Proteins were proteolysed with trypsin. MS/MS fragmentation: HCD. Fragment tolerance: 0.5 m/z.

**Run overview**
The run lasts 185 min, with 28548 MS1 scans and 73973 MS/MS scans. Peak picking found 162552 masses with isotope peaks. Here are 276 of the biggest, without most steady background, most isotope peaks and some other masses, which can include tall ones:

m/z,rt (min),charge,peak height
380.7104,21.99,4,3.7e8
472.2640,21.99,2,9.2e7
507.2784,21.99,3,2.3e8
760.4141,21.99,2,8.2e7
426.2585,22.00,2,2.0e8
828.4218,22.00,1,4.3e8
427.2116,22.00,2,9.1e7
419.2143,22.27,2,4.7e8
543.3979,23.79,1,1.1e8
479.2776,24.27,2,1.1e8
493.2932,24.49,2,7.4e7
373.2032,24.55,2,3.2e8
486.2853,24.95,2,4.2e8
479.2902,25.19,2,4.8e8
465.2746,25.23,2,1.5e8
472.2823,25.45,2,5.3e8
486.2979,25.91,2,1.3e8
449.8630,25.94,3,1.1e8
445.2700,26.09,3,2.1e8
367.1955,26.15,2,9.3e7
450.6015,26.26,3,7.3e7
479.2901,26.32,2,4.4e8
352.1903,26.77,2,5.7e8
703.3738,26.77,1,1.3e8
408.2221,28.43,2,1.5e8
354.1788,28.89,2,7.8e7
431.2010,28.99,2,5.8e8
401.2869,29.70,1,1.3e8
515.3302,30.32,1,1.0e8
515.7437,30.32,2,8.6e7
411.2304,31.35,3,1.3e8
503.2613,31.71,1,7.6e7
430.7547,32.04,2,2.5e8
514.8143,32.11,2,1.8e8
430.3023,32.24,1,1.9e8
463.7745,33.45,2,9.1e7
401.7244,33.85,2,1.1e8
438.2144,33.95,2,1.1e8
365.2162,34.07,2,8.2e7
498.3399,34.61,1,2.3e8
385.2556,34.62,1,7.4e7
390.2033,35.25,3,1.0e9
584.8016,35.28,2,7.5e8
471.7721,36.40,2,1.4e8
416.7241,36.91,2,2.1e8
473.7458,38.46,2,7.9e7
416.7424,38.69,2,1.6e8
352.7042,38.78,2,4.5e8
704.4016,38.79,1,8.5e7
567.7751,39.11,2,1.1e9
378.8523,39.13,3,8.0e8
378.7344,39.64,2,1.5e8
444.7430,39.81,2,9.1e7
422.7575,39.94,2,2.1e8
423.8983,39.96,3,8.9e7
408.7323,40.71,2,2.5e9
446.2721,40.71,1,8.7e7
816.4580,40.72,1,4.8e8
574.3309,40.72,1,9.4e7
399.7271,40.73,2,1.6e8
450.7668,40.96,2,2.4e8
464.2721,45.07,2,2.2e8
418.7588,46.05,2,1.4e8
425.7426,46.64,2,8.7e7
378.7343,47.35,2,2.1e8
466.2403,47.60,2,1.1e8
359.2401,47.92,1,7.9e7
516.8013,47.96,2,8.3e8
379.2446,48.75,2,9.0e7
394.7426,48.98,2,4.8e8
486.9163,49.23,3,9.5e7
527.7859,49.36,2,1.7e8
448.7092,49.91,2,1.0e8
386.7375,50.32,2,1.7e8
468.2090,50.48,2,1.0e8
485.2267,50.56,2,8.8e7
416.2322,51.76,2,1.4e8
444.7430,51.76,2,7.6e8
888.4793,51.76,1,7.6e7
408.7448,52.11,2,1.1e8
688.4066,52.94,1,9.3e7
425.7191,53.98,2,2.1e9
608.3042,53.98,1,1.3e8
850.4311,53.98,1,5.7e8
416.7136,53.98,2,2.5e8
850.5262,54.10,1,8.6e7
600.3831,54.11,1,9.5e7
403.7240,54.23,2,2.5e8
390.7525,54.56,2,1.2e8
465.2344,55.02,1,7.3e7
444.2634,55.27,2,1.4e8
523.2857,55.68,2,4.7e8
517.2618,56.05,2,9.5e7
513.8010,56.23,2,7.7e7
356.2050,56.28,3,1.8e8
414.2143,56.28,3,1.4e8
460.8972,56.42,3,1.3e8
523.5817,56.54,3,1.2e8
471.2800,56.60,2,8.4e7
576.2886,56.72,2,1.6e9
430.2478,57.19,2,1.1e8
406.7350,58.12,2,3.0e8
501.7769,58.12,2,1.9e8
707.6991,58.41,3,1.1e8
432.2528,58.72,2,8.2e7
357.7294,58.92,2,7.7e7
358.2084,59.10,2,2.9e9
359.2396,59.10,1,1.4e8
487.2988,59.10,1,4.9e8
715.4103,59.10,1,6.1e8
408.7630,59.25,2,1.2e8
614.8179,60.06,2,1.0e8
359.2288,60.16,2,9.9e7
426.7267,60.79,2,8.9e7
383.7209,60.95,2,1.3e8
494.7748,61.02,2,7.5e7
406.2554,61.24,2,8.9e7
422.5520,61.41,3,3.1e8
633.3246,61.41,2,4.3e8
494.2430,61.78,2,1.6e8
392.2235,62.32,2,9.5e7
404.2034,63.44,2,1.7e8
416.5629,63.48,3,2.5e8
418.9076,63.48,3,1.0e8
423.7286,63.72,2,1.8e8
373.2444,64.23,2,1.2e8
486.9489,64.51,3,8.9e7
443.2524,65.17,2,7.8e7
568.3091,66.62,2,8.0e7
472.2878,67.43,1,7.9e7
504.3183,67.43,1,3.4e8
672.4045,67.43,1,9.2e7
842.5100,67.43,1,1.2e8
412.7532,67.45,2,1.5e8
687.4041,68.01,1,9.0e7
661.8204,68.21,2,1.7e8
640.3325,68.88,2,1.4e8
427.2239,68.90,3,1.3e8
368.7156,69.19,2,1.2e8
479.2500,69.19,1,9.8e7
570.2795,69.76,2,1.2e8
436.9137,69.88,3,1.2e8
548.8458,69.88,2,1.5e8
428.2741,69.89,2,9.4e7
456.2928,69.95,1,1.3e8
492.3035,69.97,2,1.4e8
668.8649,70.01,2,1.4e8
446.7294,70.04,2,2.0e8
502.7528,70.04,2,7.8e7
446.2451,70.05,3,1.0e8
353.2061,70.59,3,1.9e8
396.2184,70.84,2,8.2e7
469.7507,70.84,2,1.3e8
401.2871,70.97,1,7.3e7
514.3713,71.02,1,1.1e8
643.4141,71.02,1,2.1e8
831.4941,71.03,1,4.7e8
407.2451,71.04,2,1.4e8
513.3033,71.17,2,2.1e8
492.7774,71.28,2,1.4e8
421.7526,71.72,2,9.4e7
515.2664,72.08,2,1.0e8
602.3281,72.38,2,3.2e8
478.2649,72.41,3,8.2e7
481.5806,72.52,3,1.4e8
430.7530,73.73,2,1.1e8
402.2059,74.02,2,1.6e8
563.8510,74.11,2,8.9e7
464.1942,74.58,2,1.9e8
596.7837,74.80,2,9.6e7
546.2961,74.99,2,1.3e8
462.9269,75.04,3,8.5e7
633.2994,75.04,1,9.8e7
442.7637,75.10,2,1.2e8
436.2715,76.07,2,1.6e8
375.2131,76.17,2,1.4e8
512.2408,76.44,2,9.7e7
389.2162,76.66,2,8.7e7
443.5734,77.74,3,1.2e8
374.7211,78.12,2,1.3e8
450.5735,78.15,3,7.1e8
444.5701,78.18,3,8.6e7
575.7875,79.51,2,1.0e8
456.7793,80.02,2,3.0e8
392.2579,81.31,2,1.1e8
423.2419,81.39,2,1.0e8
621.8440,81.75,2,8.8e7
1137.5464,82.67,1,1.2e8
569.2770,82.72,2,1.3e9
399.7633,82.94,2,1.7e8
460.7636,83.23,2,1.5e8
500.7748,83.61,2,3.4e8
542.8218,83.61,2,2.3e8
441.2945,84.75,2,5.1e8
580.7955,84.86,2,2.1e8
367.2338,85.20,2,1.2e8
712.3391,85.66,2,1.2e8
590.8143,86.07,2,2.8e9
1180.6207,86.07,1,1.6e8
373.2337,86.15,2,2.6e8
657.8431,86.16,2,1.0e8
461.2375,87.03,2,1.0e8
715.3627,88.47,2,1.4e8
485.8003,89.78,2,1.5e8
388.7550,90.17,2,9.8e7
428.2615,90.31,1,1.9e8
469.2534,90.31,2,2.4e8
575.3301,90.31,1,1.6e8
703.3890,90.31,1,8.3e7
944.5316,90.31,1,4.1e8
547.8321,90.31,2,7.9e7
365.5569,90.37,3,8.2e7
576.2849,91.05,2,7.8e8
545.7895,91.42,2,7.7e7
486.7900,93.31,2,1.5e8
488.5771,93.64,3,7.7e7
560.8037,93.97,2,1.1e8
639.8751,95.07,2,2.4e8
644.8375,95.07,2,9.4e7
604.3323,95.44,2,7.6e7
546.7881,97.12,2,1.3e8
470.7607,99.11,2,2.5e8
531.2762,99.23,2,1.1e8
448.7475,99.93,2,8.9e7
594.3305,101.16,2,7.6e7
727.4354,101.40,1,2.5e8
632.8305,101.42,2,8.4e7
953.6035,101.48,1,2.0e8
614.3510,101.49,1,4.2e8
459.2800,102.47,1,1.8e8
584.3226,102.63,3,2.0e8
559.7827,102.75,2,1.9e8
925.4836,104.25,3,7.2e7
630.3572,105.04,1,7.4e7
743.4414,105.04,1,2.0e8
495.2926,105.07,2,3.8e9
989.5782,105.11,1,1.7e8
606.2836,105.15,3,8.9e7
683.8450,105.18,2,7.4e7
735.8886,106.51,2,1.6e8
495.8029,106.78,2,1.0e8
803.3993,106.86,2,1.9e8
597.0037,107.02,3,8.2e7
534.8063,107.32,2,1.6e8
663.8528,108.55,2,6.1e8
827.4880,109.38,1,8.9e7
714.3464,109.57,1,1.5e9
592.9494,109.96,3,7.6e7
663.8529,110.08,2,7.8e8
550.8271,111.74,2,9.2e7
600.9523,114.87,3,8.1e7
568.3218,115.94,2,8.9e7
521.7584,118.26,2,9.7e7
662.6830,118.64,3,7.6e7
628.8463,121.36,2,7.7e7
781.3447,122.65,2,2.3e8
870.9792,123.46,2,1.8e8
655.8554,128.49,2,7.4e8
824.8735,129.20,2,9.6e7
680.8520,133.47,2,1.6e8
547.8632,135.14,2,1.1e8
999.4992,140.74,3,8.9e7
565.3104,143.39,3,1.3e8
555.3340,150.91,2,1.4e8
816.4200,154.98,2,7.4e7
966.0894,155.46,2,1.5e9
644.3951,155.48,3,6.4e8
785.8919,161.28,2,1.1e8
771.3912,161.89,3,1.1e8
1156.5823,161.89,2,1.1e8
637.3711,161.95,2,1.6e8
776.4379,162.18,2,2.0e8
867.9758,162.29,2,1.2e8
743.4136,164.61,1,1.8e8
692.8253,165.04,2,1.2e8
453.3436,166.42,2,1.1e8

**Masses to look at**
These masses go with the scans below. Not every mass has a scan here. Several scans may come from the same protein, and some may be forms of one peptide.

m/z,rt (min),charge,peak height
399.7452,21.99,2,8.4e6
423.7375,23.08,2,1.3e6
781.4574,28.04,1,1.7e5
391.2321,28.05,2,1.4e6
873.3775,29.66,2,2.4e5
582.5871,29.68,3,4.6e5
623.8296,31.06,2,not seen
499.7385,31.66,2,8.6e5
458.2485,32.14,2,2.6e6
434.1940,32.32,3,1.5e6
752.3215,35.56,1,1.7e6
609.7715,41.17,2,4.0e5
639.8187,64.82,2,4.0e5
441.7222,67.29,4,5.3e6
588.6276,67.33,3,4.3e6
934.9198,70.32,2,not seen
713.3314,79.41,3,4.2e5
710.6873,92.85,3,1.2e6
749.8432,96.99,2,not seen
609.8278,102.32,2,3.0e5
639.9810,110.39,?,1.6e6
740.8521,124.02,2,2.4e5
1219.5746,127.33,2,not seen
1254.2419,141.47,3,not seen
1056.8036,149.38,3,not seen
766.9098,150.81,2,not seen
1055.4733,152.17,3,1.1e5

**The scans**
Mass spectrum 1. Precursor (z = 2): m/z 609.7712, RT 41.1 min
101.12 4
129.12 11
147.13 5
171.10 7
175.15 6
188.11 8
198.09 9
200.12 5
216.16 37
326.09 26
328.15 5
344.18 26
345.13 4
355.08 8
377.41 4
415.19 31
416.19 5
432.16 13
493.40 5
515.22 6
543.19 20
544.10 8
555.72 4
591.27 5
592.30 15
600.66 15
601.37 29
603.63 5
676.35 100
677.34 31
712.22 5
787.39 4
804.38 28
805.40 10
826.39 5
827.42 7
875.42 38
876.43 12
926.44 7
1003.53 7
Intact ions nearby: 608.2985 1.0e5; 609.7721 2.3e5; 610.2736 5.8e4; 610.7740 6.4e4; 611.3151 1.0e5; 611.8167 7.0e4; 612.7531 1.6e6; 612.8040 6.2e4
Fragment annotation: y1 = 175.15; y3 = 432.16; y5 = 676.35; y6 = 804.38; b3 = 415.19; b4 = 543.19; a4 = 515.22; p-H2O^2 = 600.66; b3 isotope = 416.19; b4 isotope = 544.10; y5 isotope = 677.34; y6 isotope = 805.40
Proposed peptides:
- EERQDEEQR | 85%

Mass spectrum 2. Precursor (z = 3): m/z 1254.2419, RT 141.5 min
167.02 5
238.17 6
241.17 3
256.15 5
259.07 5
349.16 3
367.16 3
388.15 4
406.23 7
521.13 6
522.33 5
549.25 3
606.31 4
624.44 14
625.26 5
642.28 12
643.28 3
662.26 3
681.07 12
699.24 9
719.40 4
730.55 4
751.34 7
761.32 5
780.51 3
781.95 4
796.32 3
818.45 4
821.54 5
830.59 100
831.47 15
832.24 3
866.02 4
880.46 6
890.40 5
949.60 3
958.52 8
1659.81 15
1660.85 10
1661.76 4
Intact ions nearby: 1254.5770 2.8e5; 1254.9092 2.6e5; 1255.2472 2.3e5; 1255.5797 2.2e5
Fragment annotation: y3 = 349.16; y4 = 406.23; y5 = 521.13; y7 = 751.34; y8 = 880.46; y14^2 = 781.95; y15 = 1659.81; y15^2 = 830.59; y16^2 = 866.02; b7 = 642.28; b8 = 699.24; b9 = 796.32; b13^2 = 624.44; b14^2 = 681.07; y4-H2O = 388.15; b7 isotope = 643.28; y15 isotope = 1660.85
Proposed peptides:
- EGESPAAGPPPQELVEEEPSAPPTLLEEETEDGSDK | 90%

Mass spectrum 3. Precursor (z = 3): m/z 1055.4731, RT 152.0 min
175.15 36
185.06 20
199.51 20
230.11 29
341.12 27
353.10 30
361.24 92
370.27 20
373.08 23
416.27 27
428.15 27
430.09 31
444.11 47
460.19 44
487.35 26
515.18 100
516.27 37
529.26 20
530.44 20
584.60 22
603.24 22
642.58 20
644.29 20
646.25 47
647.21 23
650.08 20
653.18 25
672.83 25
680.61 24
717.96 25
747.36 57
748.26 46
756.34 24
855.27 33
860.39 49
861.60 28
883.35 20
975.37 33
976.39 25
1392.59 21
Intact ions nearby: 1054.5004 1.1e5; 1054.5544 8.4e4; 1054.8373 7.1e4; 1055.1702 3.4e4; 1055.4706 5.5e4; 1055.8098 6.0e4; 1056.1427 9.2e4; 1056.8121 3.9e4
Fragment annotation: y1 = 175.15; y3 = 361.24; y4 = 460.19; y5 = 646.25; y6 = 747.36; y7 = 860.39; y8 = 975.37; b3 = 373.08; b4 = 444.11; b5 = 515.18; b8 = 855.27; b8^2 = 428.15; b14^2 = 717.96; a2 = 185.06; b5 isotope = 516.27; y5 isotope = 647.21; y8 isotope = 976.39
Proposed peptides:
- DPC[+57.0215]AAPNEGFC[+57.0215]SAGVQTEAGVADLTWVGER | 90%

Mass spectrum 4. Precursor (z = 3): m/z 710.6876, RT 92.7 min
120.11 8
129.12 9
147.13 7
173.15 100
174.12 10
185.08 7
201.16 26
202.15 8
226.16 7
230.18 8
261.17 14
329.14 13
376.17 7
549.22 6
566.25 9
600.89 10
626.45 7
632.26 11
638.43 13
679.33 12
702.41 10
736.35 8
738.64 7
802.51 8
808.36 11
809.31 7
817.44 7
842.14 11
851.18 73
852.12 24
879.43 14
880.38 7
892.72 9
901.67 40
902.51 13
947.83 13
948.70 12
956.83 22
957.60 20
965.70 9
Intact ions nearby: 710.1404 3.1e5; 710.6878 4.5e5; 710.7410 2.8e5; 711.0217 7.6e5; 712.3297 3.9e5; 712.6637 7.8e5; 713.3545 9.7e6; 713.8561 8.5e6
Fragment annotation: y1 = 147.13; y2 = 261.17; y3 = 376.17; y4 = 566.25; y5 = 679.33; y6 = 808.36; y13^2 = 738.64; y14^2 = 802.51; y15^2 = 851.18; y16^2 = 901.67; y17^2 = 965.70; b2 = 201.16; b3 = 329.14; y1-H2O = 129.12; y4-NH3 = 549.22; y15-H2O^2 = 842.14; a2 = 173.15; y7 or b8 = 879.43; y6 isotope = 809.31
Proposed peptides:
- SIQTPQSHGTLTAELW[+3.9949]DNK | 90%

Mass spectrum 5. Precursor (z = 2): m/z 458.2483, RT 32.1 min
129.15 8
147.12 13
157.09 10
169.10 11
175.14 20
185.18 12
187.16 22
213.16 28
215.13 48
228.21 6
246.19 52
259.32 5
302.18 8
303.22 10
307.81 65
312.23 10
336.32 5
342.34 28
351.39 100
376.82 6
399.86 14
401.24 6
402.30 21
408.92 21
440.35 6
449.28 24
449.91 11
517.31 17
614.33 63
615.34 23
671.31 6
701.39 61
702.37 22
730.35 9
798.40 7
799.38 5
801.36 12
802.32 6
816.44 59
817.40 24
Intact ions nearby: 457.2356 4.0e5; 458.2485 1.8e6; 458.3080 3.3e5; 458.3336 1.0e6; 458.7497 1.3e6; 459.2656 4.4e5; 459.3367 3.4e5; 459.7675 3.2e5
Fragment annotation: y1 = 175.14; y2 = 303.22; y3 = 402.30; y4 = 517.31; y4^2 = 259.32; y5 = 614.33; y5^2 = 307.81; y6 = 701.39; y6^2 = 351.39; y7 = 816.44; y7^2 = 408.92; b2 = 215.13; b3 = 302.18; y1-H2O = 157.09; y6-H2O^2 = 342.34; y7-H2O = 798.40; y7-H2O^2 = 399.86; a2 = 187.16; p-H2O^2 = 449.28; y5 isotope = 615.34; y6 isotope = 702.37; y7 isotope = 817.40
Proposed peptides:
- VDSPDVKR | 99%

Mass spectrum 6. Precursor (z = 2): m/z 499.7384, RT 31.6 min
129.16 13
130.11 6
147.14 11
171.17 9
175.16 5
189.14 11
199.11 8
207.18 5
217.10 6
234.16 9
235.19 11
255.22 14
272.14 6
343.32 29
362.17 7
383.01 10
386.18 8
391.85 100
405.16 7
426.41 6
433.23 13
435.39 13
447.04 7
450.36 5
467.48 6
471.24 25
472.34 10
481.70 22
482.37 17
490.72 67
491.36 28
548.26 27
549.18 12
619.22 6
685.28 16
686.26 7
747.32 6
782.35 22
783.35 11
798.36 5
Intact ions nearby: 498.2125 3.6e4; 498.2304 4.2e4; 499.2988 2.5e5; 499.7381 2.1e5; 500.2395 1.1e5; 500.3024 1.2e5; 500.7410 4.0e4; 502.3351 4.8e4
Fragment annotation: y1 = 147.14; y2 = 234.16; y3 = 362.17; y4 = 548.26; y5 = 685.28; y5^2 = 343.32; y6 = 782.35; y6^2 = 391.85; y7^2 = 435.39; y1-H2O = 129.16; b2-H2O = 199.11; b4-H2O = 433.23; b5-H2O = 619.22; b6-H2O = 747.32; a2 = 189.14; p-H2O^2 = 490.72; y4 isotope = 549.18; y5 isotope = 686.26; y6 isotope = 783.35
Proposed peptides:
- ESPHWQSK | 99%

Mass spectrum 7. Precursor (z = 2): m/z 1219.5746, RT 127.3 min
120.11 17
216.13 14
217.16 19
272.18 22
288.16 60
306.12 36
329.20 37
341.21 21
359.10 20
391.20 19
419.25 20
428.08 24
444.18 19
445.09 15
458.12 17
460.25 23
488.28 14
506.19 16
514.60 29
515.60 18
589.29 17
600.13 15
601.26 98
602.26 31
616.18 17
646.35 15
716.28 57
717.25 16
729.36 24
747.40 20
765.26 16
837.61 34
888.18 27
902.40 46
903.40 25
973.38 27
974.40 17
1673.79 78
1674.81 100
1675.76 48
Fragment annotation: y2 = 272.18; y3 = 329.20; y6 = 601.26; y7 = 716.28; y8 = 902.40; y9 = 973.38; y15 = 1673.79; y15^2 = 837.61; y16^2 = 888.18; b3 = 306.12; b4 = 419.25; b5 = 506.19; b8 = 765.26; y13-H2O^2 = 729.36; b2-H2O = 217.16; b3-H2O = 288.16; b5-H2O = 488.28; b7-H2O = 646.35; b8-H2O = 747.40; a4 = 391.20; y6 isotope = 602.26; y7 isotope = 717.25; y8 isotope = 903.40; y9 isotope = 974.40; y15 isotope = 1674.81
Proposed peptides:
- FSALSSATPTSTQWAWDSGQGPR | 99%

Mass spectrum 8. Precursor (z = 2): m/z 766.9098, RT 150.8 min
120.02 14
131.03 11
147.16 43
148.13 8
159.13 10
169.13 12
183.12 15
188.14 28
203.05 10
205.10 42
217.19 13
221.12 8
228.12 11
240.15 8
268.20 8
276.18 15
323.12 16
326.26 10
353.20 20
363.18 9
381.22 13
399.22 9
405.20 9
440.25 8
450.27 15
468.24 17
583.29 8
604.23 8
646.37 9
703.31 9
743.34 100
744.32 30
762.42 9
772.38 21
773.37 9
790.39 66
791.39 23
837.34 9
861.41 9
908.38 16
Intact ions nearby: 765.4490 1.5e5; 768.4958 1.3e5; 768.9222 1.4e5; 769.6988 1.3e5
Fragment annotation: y1 = 205.10; y2 = 276.18; y6 = 646.37; y7 = 743.34; b3 = 268.20; b4 = 381.22; b5 = 468.24; b8 = 790.39; b5-H2O = 450.27; b8-H2O = 772.38; a3 = 240.15; a4 = 353.20; a5 = 440.25; a8 = 762.42; y3 or b4-H2O = 363.18; Imm-W = 159.13; y7 isotope = 744.32; b8 isotope = 791.39
Proposed peptides:
- LGPISPPQPPSVSAW | 99%

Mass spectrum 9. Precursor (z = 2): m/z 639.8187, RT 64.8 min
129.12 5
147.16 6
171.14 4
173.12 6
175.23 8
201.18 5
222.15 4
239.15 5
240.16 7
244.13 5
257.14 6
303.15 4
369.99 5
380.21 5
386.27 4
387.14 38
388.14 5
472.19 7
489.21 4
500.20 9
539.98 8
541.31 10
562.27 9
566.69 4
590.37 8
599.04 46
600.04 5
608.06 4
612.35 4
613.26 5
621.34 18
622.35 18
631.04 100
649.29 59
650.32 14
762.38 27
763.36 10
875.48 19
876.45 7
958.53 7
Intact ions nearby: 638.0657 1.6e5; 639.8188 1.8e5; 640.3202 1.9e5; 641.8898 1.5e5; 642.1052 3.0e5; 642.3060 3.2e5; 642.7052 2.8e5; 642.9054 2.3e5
Fragment annotation: y1 = 175.23; y2 = 303.15; y4 = 562.27; y5 = 649.29; y6 = 762.38; y7 = 875.48; b2 = 257.14; b2-H2O = 239.15; b2-NH3 = 240.16; b3-H2O = 386.27; b3-NH3 = 387.14; b4-NH3 = 500.20; b5-H2O = 612.35; b5-NH3 = 613.26; b8-H2O = 958.53; a4 = 489.21; p-H2O^2 = 631.04; b3-NH3 isotope = 388.14; y5 isotope = 650.32; y6 isotope = 763.36; y7 isotope = 876.45
Proposed peptides:
- QQM[+15.9949]LISC[+57.0215]VQR | 99%

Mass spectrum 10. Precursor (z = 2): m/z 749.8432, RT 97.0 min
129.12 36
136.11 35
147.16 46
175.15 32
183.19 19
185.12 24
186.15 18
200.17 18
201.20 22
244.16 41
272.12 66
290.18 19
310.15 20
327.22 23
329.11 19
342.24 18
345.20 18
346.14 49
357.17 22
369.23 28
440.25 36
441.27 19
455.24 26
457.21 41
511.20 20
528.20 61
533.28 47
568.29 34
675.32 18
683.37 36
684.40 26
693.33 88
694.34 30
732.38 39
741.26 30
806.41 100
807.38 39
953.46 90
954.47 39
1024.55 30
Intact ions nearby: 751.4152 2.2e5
Fragment annotation: y1 = 175.15; y3 = 345.20; y5 = 533.28; y6 = 693.33; y7 = 806.41; y8 = 953.46; y9 = 1024.55; b2 = 290.18; y3-H2O = 327.22; b2-H2O = 272.12; b3-H2O = 329.11; b4-H2O = 457.21; b5-H2O = 528.20; y6-H2O or b6-H2O = 675.32; y6 isotope = 694.34; y7 isotope = 807.38; y8 isotope = 954.47
Proposed peptides:
- EC[+57.0215]GQAFLC[+57.0215]STGLR | 99%

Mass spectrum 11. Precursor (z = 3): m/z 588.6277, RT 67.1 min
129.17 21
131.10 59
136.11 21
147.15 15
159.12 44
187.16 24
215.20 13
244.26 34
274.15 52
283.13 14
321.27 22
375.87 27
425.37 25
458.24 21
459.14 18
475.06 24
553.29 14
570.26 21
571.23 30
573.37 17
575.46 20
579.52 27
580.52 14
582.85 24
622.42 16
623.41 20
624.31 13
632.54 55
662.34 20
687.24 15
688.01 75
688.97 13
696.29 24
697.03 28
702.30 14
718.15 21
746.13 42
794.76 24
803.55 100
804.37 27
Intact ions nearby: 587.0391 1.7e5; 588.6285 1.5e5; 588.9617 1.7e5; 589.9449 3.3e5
Fragment annotation: y1 = 147.15; y3 = 321.27; y4 = 458.24; y5 = 571.23; y10^2 = 575.46; y11^2 = 632.54; y12^2 = 696.29; y13^2 = 746.13; y14^2 = 803.55; b2 = 159.12; b3 = 274.15; y1-H2O = 129.17; a2 = 131.10; p-H2O^3 = 582.85
Proposed peptides:
- SADVQNALEQHLHSSK | 99%

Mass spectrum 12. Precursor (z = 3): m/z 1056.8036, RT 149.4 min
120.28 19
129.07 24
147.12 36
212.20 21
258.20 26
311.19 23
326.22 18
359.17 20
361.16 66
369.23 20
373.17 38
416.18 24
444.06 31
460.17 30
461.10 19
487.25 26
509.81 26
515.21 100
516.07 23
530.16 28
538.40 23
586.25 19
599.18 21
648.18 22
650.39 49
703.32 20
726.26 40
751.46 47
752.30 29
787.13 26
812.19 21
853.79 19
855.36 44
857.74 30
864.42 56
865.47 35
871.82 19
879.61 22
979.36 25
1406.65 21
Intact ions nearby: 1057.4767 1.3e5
Fragment annotation: y3 = 361.16; y4 = 460.17; y5 = 650.39; y6 = 751.46; y7 = 864.42; y8 = 979.36; y13 = 1406.65; b3 = 373.17; b4 = 444.06; b5 = 515.21; b5^2 = 258.20; b7 = 726.26; b8 = 855.36; b10^2 = 530.16; a4 = 416.18; a5 = 487.25; Imm-F = 120.28; b5 isotope = 516.07; y6 isotope = 752.30; y7 isotope = 865.47
Proposed peptides:
- DPC[+57.0215]AAPNEGFC[+57.0215]SAGVQTEAGVADLTW[+3.9949]VGER | 40%

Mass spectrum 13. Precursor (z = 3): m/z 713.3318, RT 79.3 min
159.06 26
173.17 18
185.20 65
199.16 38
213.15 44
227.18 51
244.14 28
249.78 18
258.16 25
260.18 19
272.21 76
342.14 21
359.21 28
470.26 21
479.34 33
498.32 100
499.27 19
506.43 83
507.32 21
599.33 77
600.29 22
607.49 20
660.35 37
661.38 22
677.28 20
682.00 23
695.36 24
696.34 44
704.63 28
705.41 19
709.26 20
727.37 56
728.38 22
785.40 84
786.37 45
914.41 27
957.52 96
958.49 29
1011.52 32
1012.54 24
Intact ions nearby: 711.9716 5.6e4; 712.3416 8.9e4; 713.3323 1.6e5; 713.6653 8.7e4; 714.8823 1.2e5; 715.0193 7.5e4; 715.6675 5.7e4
Fragment annotation: y2 = 272.21; y4 = 498.32; y4^2 = 249.78; y6 = 785.40; y7 = 914.41; y8 = 1011.52; y8^2 = 506.43; b2 = 173.17; b3 = 260.18; b7 = 727.37; b13^2 = 677.28; b7-H2O = 709.26; y5 or b6 = 599.33; Imm-W = 159.06; y4 isotope = 499.27; b7 isotope = 728.38; y6 isotope = 786.37; y8 isotope = 1012.54
Proposed peptides:
- N[+0.9840]GSPNKQPSSEPEWTPEPR | 95%

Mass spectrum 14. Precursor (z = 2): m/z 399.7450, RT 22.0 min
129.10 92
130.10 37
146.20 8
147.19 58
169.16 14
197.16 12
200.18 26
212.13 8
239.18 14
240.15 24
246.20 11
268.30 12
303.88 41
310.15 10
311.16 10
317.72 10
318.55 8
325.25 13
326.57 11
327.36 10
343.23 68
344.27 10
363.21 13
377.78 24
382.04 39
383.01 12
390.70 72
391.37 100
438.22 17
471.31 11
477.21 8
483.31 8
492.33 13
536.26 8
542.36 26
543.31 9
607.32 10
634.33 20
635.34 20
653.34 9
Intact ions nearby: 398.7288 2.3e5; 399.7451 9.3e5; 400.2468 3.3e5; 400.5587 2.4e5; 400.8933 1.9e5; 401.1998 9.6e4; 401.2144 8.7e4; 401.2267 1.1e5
Fragment annotation: y1 = 147.19; y2 = 246.20; y3 = 343.23; y4 = 471.31; y5 = 542.36; y1-H2O = 129.10; y3-H2O = 325.25; b2-H2O = 239.18; b2-NH3 = 240.15; b3-H2O = 310.15; b3-NH3 = 311.16; b4-H2O = 438.22; b5-NH3 = 536.26; b6-H2O = 634.33; p-H2O^2 = 390.70; y5 isotope = 543.31
Proposed peptides:
- QQAKPVK | 99%

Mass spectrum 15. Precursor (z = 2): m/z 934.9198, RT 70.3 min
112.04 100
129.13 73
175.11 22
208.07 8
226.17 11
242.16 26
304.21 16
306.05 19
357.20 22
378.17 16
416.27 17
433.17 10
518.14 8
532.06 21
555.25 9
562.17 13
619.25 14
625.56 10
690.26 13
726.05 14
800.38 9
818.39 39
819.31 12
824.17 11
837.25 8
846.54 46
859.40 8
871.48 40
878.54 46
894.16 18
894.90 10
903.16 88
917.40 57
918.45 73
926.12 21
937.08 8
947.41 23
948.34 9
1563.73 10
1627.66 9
Fragment annotation: y1 = 175.11; y2 = 304.21; y3 = 433.17; y4 = 562.17; y5 = 690.26; y6 = 818.39; y7 = 947.41; y12 = 1627.66; y13^2 = 878.54; b2 = 242.16; b3 = 357.20; b5 = 619.25; y6-H2O = 800.38; p-H2O^2 = 926.12; y6 isotope = 819.31; y7 isotope = 948.34
Proposed peptides:
- IKDM[+15.9949]DLW[+3.9949]EQQEEER | 85%

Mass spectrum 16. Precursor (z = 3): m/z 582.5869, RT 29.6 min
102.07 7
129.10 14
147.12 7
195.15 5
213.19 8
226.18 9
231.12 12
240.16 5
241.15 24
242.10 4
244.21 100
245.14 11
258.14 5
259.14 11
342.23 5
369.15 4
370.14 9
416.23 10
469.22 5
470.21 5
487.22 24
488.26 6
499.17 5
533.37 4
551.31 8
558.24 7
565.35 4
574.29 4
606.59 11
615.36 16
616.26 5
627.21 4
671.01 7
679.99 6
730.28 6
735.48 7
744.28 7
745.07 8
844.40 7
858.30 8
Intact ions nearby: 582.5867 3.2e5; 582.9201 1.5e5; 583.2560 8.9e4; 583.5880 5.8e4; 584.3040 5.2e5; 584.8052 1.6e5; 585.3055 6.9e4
Fragment annotation: y1 = 147.12; y2 = 244.21; y4 = 416.23; y5 = 487.22; y6 = 558.24; y7 = 615.36; y8 = 730.28; y10 = 844.40; y12^2 = 551.31; y14^2 = 679.99; y15^2 = 744.28; b2 = 259.14; y1-H2O = 129.10; y2-H2O = 226.18; y3-NH3 = 342.23; y5-H2O = 469.22; y5-NH3 = 470.21; y15-H2O^2 = 735.48; b2-H2O = 241.15; b3-H2O = 370.14; b4-H2O = 499.17; b5-H2O = 627.21; a1 = 102.07; a2 = 231.12; y5 isotope = 488.26; y7 isotope = 616.26
Proposed peptides:
- EEEEQKEGGDGAAGDPK | 99%

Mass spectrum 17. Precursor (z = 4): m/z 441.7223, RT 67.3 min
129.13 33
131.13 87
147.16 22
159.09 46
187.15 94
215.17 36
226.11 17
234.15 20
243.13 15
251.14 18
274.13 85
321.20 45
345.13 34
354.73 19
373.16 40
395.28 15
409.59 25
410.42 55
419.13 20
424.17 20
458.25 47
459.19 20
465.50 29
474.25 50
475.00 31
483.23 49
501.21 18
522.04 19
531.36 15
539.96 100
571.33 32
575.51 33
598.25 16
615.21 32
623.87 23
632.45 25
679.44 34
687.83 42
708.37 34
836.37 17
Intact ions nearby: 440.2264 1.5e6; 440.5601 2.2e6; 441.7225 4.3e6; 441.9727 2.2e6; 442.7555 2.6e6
The same neutral mass as scan 11, in a different charge state and at about the same time. Shared peaks include that scan's b2, b3, y1, y3, y4, y5, y10^2 and y11^2.
Fragment annotation: y1 = 147.16; y2 = 234.15; y3 = 321.20; y4 = 458.25; y5 = 571.33; y6 = 708.37; y6^2 = 354.73; y7 = 836.37; y9^2 = 539.96; y10^2 = 575.51; y11^2 = 632.45; b2 = 159.09; b3 = 274.13; b4 = 373.16; b5 = 501.21; b5^2 = 251.14; b6 = 615.21; y1-H2O = 129.13; b6-NH3 = 598.25; a2 = 131.13; y8^2 or b5-H2O = 483.23; y4 isotope = 459.19
Proposed peptides:
- SADVQNALEQHLHSSK | 99%

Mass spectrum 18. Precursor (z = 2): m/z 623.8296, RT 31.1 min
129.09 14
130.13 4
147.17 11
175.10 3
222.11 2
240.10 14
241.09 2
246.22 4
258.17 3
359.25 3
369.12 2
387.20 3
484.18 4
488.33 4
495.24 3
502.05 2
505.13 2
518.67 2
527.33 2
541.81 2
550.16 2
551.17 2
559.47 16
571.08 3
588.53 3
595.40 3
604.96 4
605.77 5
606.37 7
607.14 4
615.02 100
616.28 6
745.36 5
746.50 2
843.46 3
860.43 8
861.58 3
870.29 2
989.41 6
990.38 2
Fragment annotation: y1 = 147.17; y2 = 246.22; y4 = 488.33; y5 = 616.28; y6 = 745.36; y8 = 989.41; y8^2 = 495.24; y9^2 = 559.47; b2 = 258.17; b3 = 387.20; b4 = 502.05; y1-H2O = 129.09; y7-NH3 = 843.46; b2-H2O = 240.10; b3-H2O = 369.12; b4-H2O = 484.18; b7-H2O = 870.29; p-H2O^2 = 615.02; y6 isotope = 746.50; y8 isotope = 990.38
Proposed peptides:
- EKEDEKELVK | 99%

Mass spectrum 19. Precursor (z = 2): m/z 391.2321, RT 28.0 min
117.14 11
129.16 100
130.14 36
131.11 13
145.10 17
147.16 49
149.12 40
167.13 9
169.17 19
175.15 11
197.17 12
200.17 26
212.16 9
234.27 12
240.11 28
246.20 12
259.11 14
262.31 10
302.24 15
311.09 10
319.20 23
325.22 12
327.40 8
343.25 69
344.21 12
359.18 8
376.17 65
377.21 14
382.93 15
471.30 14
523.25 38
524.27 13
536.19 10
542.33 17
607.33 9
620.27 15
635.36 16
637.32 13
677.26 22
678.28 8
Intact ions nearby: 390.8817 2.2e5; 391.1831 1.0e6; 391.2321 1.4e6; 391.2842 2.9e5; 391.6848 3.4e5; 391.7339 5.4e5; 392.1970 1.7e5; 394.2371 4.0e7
Against scan 14, the neutral mass is about 17.03 Da lighter. The peaks in common include that scan's y1, y2, y3, y4 and y5.
Fragment annotation: y1 = 147.16; y2 = 246.20; y3 = 343.25; y4 = 471.30; y5 = 542.33; b2 = 240.11; b3 = 311.09; b5 = 536.19; b6 = 635.36; y1-H2O = 129.16; y3-H2O = 325.22; a2 = 212.16; a6 = 607.33
Proposed peptides:
- [-17.0265]-QQAKPVK | 99%

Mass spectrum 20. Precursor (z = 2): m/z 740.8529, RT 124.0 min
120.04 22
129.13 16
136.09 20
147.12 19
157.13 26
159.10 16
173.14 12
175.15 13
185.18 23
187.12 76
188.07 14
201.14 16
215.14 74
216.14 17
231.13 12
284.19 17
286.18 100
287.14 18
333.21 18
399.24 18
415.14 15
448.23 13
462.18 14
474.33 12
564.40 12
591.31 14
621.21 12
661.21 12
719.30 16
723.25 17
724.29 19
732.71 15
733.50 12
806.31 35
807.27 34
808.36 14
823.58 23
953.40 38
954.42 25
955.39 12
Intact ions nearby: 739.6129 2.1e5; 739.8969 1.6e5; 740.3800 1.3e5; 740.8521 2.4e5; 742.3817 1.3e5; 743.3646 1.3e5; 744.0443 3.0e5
Fragment annotation: y1 = 147.12; y2 = 333.21; y3 = 462.18; y4 = 591.31; y5 = 719.30; y6 = 806.31; y7 = 953.40; b2 = 215.14; b3 = 286.18; b4 = 399.24; y1-H2O = 129.13; a2 = 187.12; Imm-F = 120.04; Imm-W = 159.10; y7 isotope = 954.42
Proposed peptides:
- DVAIEFSQEEWK | 99%

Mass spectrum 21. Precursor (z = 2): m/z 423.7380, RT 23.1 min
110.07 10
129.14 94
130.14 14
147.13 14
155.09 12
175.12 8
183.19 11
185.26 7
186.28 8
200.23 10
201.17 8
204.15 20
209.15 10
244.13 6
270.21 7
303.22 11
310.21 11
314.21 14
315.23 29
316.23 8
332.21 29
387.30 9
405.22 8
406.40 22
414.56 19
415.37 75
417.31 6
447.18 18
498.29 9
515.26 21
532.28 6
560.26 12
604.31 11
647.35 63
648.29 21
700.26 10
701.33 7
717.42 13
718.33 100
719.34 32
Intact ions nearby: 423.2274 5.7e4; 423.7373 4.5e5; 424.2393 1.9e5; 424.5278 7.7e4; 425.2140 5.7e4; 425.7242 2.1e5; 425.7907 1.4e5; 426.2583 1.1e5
Fragment annotation: y1 = 147.13; y2 = 204.15; y3 = 332.21; y4 = 447.18; y5 = 560.26; y6 = 647.35; y7 = 718.33; b2 = 200.23; b5 = 515.26; b7 = 700.26; y1-H2O = 129.14; y3-H2O = 314.21; b3-NH3 = 270.21; b5-NH3 = 498.29; y3-NH3 or y6-H2O^2 = 315.23; y6 isotope = 648.29; y7 isotope = 719.34
Proposed peptides:
- KASLDQGK | 99%

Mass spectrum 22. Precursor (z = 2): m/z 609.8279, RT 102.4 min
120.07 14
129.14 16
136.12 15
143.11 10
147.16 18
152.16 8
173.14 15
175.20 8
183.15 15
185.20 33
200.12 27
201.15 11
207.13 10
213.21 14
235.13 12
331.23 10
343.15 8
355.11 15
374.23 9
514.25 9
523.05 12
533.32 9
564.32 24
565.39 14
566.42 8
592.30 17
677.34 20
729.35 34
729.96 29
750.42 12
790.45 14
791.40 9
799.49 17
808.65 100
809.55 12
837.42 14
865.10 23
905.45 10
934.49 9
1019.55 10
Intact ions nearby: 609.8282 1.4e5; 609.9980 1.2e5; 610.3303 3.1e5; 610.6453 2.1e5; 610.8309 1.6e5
Fragment annotation: y1 = 147.16; y3 = 374.23; y4 = 564.32; y5 = 677.34; y6 = 790.45; y7 = 905.45; y8 = 1019.55; b2 = 200.12; y1-H2O = 129.14; b2-NH3 = 183.15; a5 = 514.25; y6 isotope = 791.40
Proposed peptides:
- AQNDLIW[+3.9949]NIK | 90%

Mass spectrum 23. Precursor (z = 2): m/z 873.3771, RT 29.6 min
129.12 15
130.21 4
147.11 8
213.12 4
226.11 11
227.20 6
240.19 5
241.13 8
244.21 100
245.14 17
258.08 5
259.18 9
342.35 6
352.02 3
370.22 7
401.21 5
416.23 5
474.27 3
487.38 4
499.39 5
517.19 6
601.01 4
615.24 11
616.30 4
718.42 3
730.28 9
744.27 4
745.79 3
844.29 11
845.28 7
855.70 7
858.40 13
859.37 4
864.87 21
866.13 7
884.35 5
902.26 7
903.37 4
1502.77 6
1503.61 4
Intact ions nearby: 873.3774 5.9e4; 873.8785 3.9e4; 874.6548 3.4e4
Same neutral mass as scan 16, in a different charge state and at about the same time. Recurring here: scan 16's b2, y1, y2, y4, y7, y8, y10 and y15^2.
Fragment annotation: y1 = 147.11; y2 = 244.21; y4 = 416.23; y7 = 615.24; y8 = 730.28; y10 = 844.29; y15^2 = 744.27; b2 = 259.18; b4 = 517.19; b7 = 902.26; b15 = 1502.77; y1-H2O = 129.12; y2-H2O = 226.11; y3-NH3 = 342.35; b2-H2O = 241.13; b3-H2O = 370.22; b7-H2O = 884.35; y7 isotope = 616.30; y10 isotope = 845.28; b7 isotope = 903.37; b15 isotope = 1503.61
Proposed peptides:
- EEEEQKEGGDGAAGDPK | 99%

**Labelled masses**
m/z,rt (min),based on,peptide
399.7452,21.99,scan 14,QQAKPVK
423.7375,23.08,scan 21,KASLDQGK
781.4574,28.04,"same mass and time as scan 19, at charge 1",[-17.0265]-QQAKPVK
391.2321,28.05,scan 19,[-17.0265]-QQAKPVK
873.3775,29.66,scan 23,EEEEQKEGGDGAAGDPK
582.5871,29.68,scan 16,EEEEQKEGGDGAAGDPK
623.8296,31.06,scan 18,EKEDEKELVK
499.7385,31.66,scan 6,ESPHWQSK
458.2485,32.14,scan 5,VDSPDVKR
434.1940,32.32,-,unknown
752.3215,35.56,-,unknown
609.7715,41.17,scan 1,EERQDEEQR
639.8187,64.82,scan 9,QQM[+15.9949]LISC[+57.0215]VQR
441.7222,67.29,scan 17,SADVQNALEQHLHSSK
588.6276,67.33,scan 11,SADVQNALEQHLHSSK
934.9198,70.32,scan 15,IKDM[+15.9949]DLW[+3.9949]EQQEEER
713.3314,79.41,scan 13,N[+0.9840]GSPNKQPSSEPEWTPEPR
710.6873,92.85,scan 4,SIQTPQSHGTLTAELW[+3.9949]DNK
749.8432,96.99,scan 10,EC[+57.0215]GQAFLC[+57.0215]STGLR
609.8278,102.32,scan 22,AQNDLIW[+3.9949]NIK
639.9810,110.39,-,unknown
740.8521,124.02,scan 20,DVAIEFSQEEWK
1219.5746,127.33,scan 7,FSALSSATPTSTQWAWDSGQGPR
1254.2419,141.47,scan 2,EGESPAAGPPPQELVEEEPSAPPTLLEEETEDGSDK
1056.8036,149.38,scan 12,DPC[+57.0215]AAPNEGFC[+57.0215]SAGVQTEAGVADLTW[+3.9949]VGER (only a guess)
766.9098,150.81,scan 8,LGPISPPQPPSVSAW
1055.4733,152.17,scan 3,DPC[+57.0215]AAPNEGFC[+57.0215]SAGVQTEAGVADLTWVGER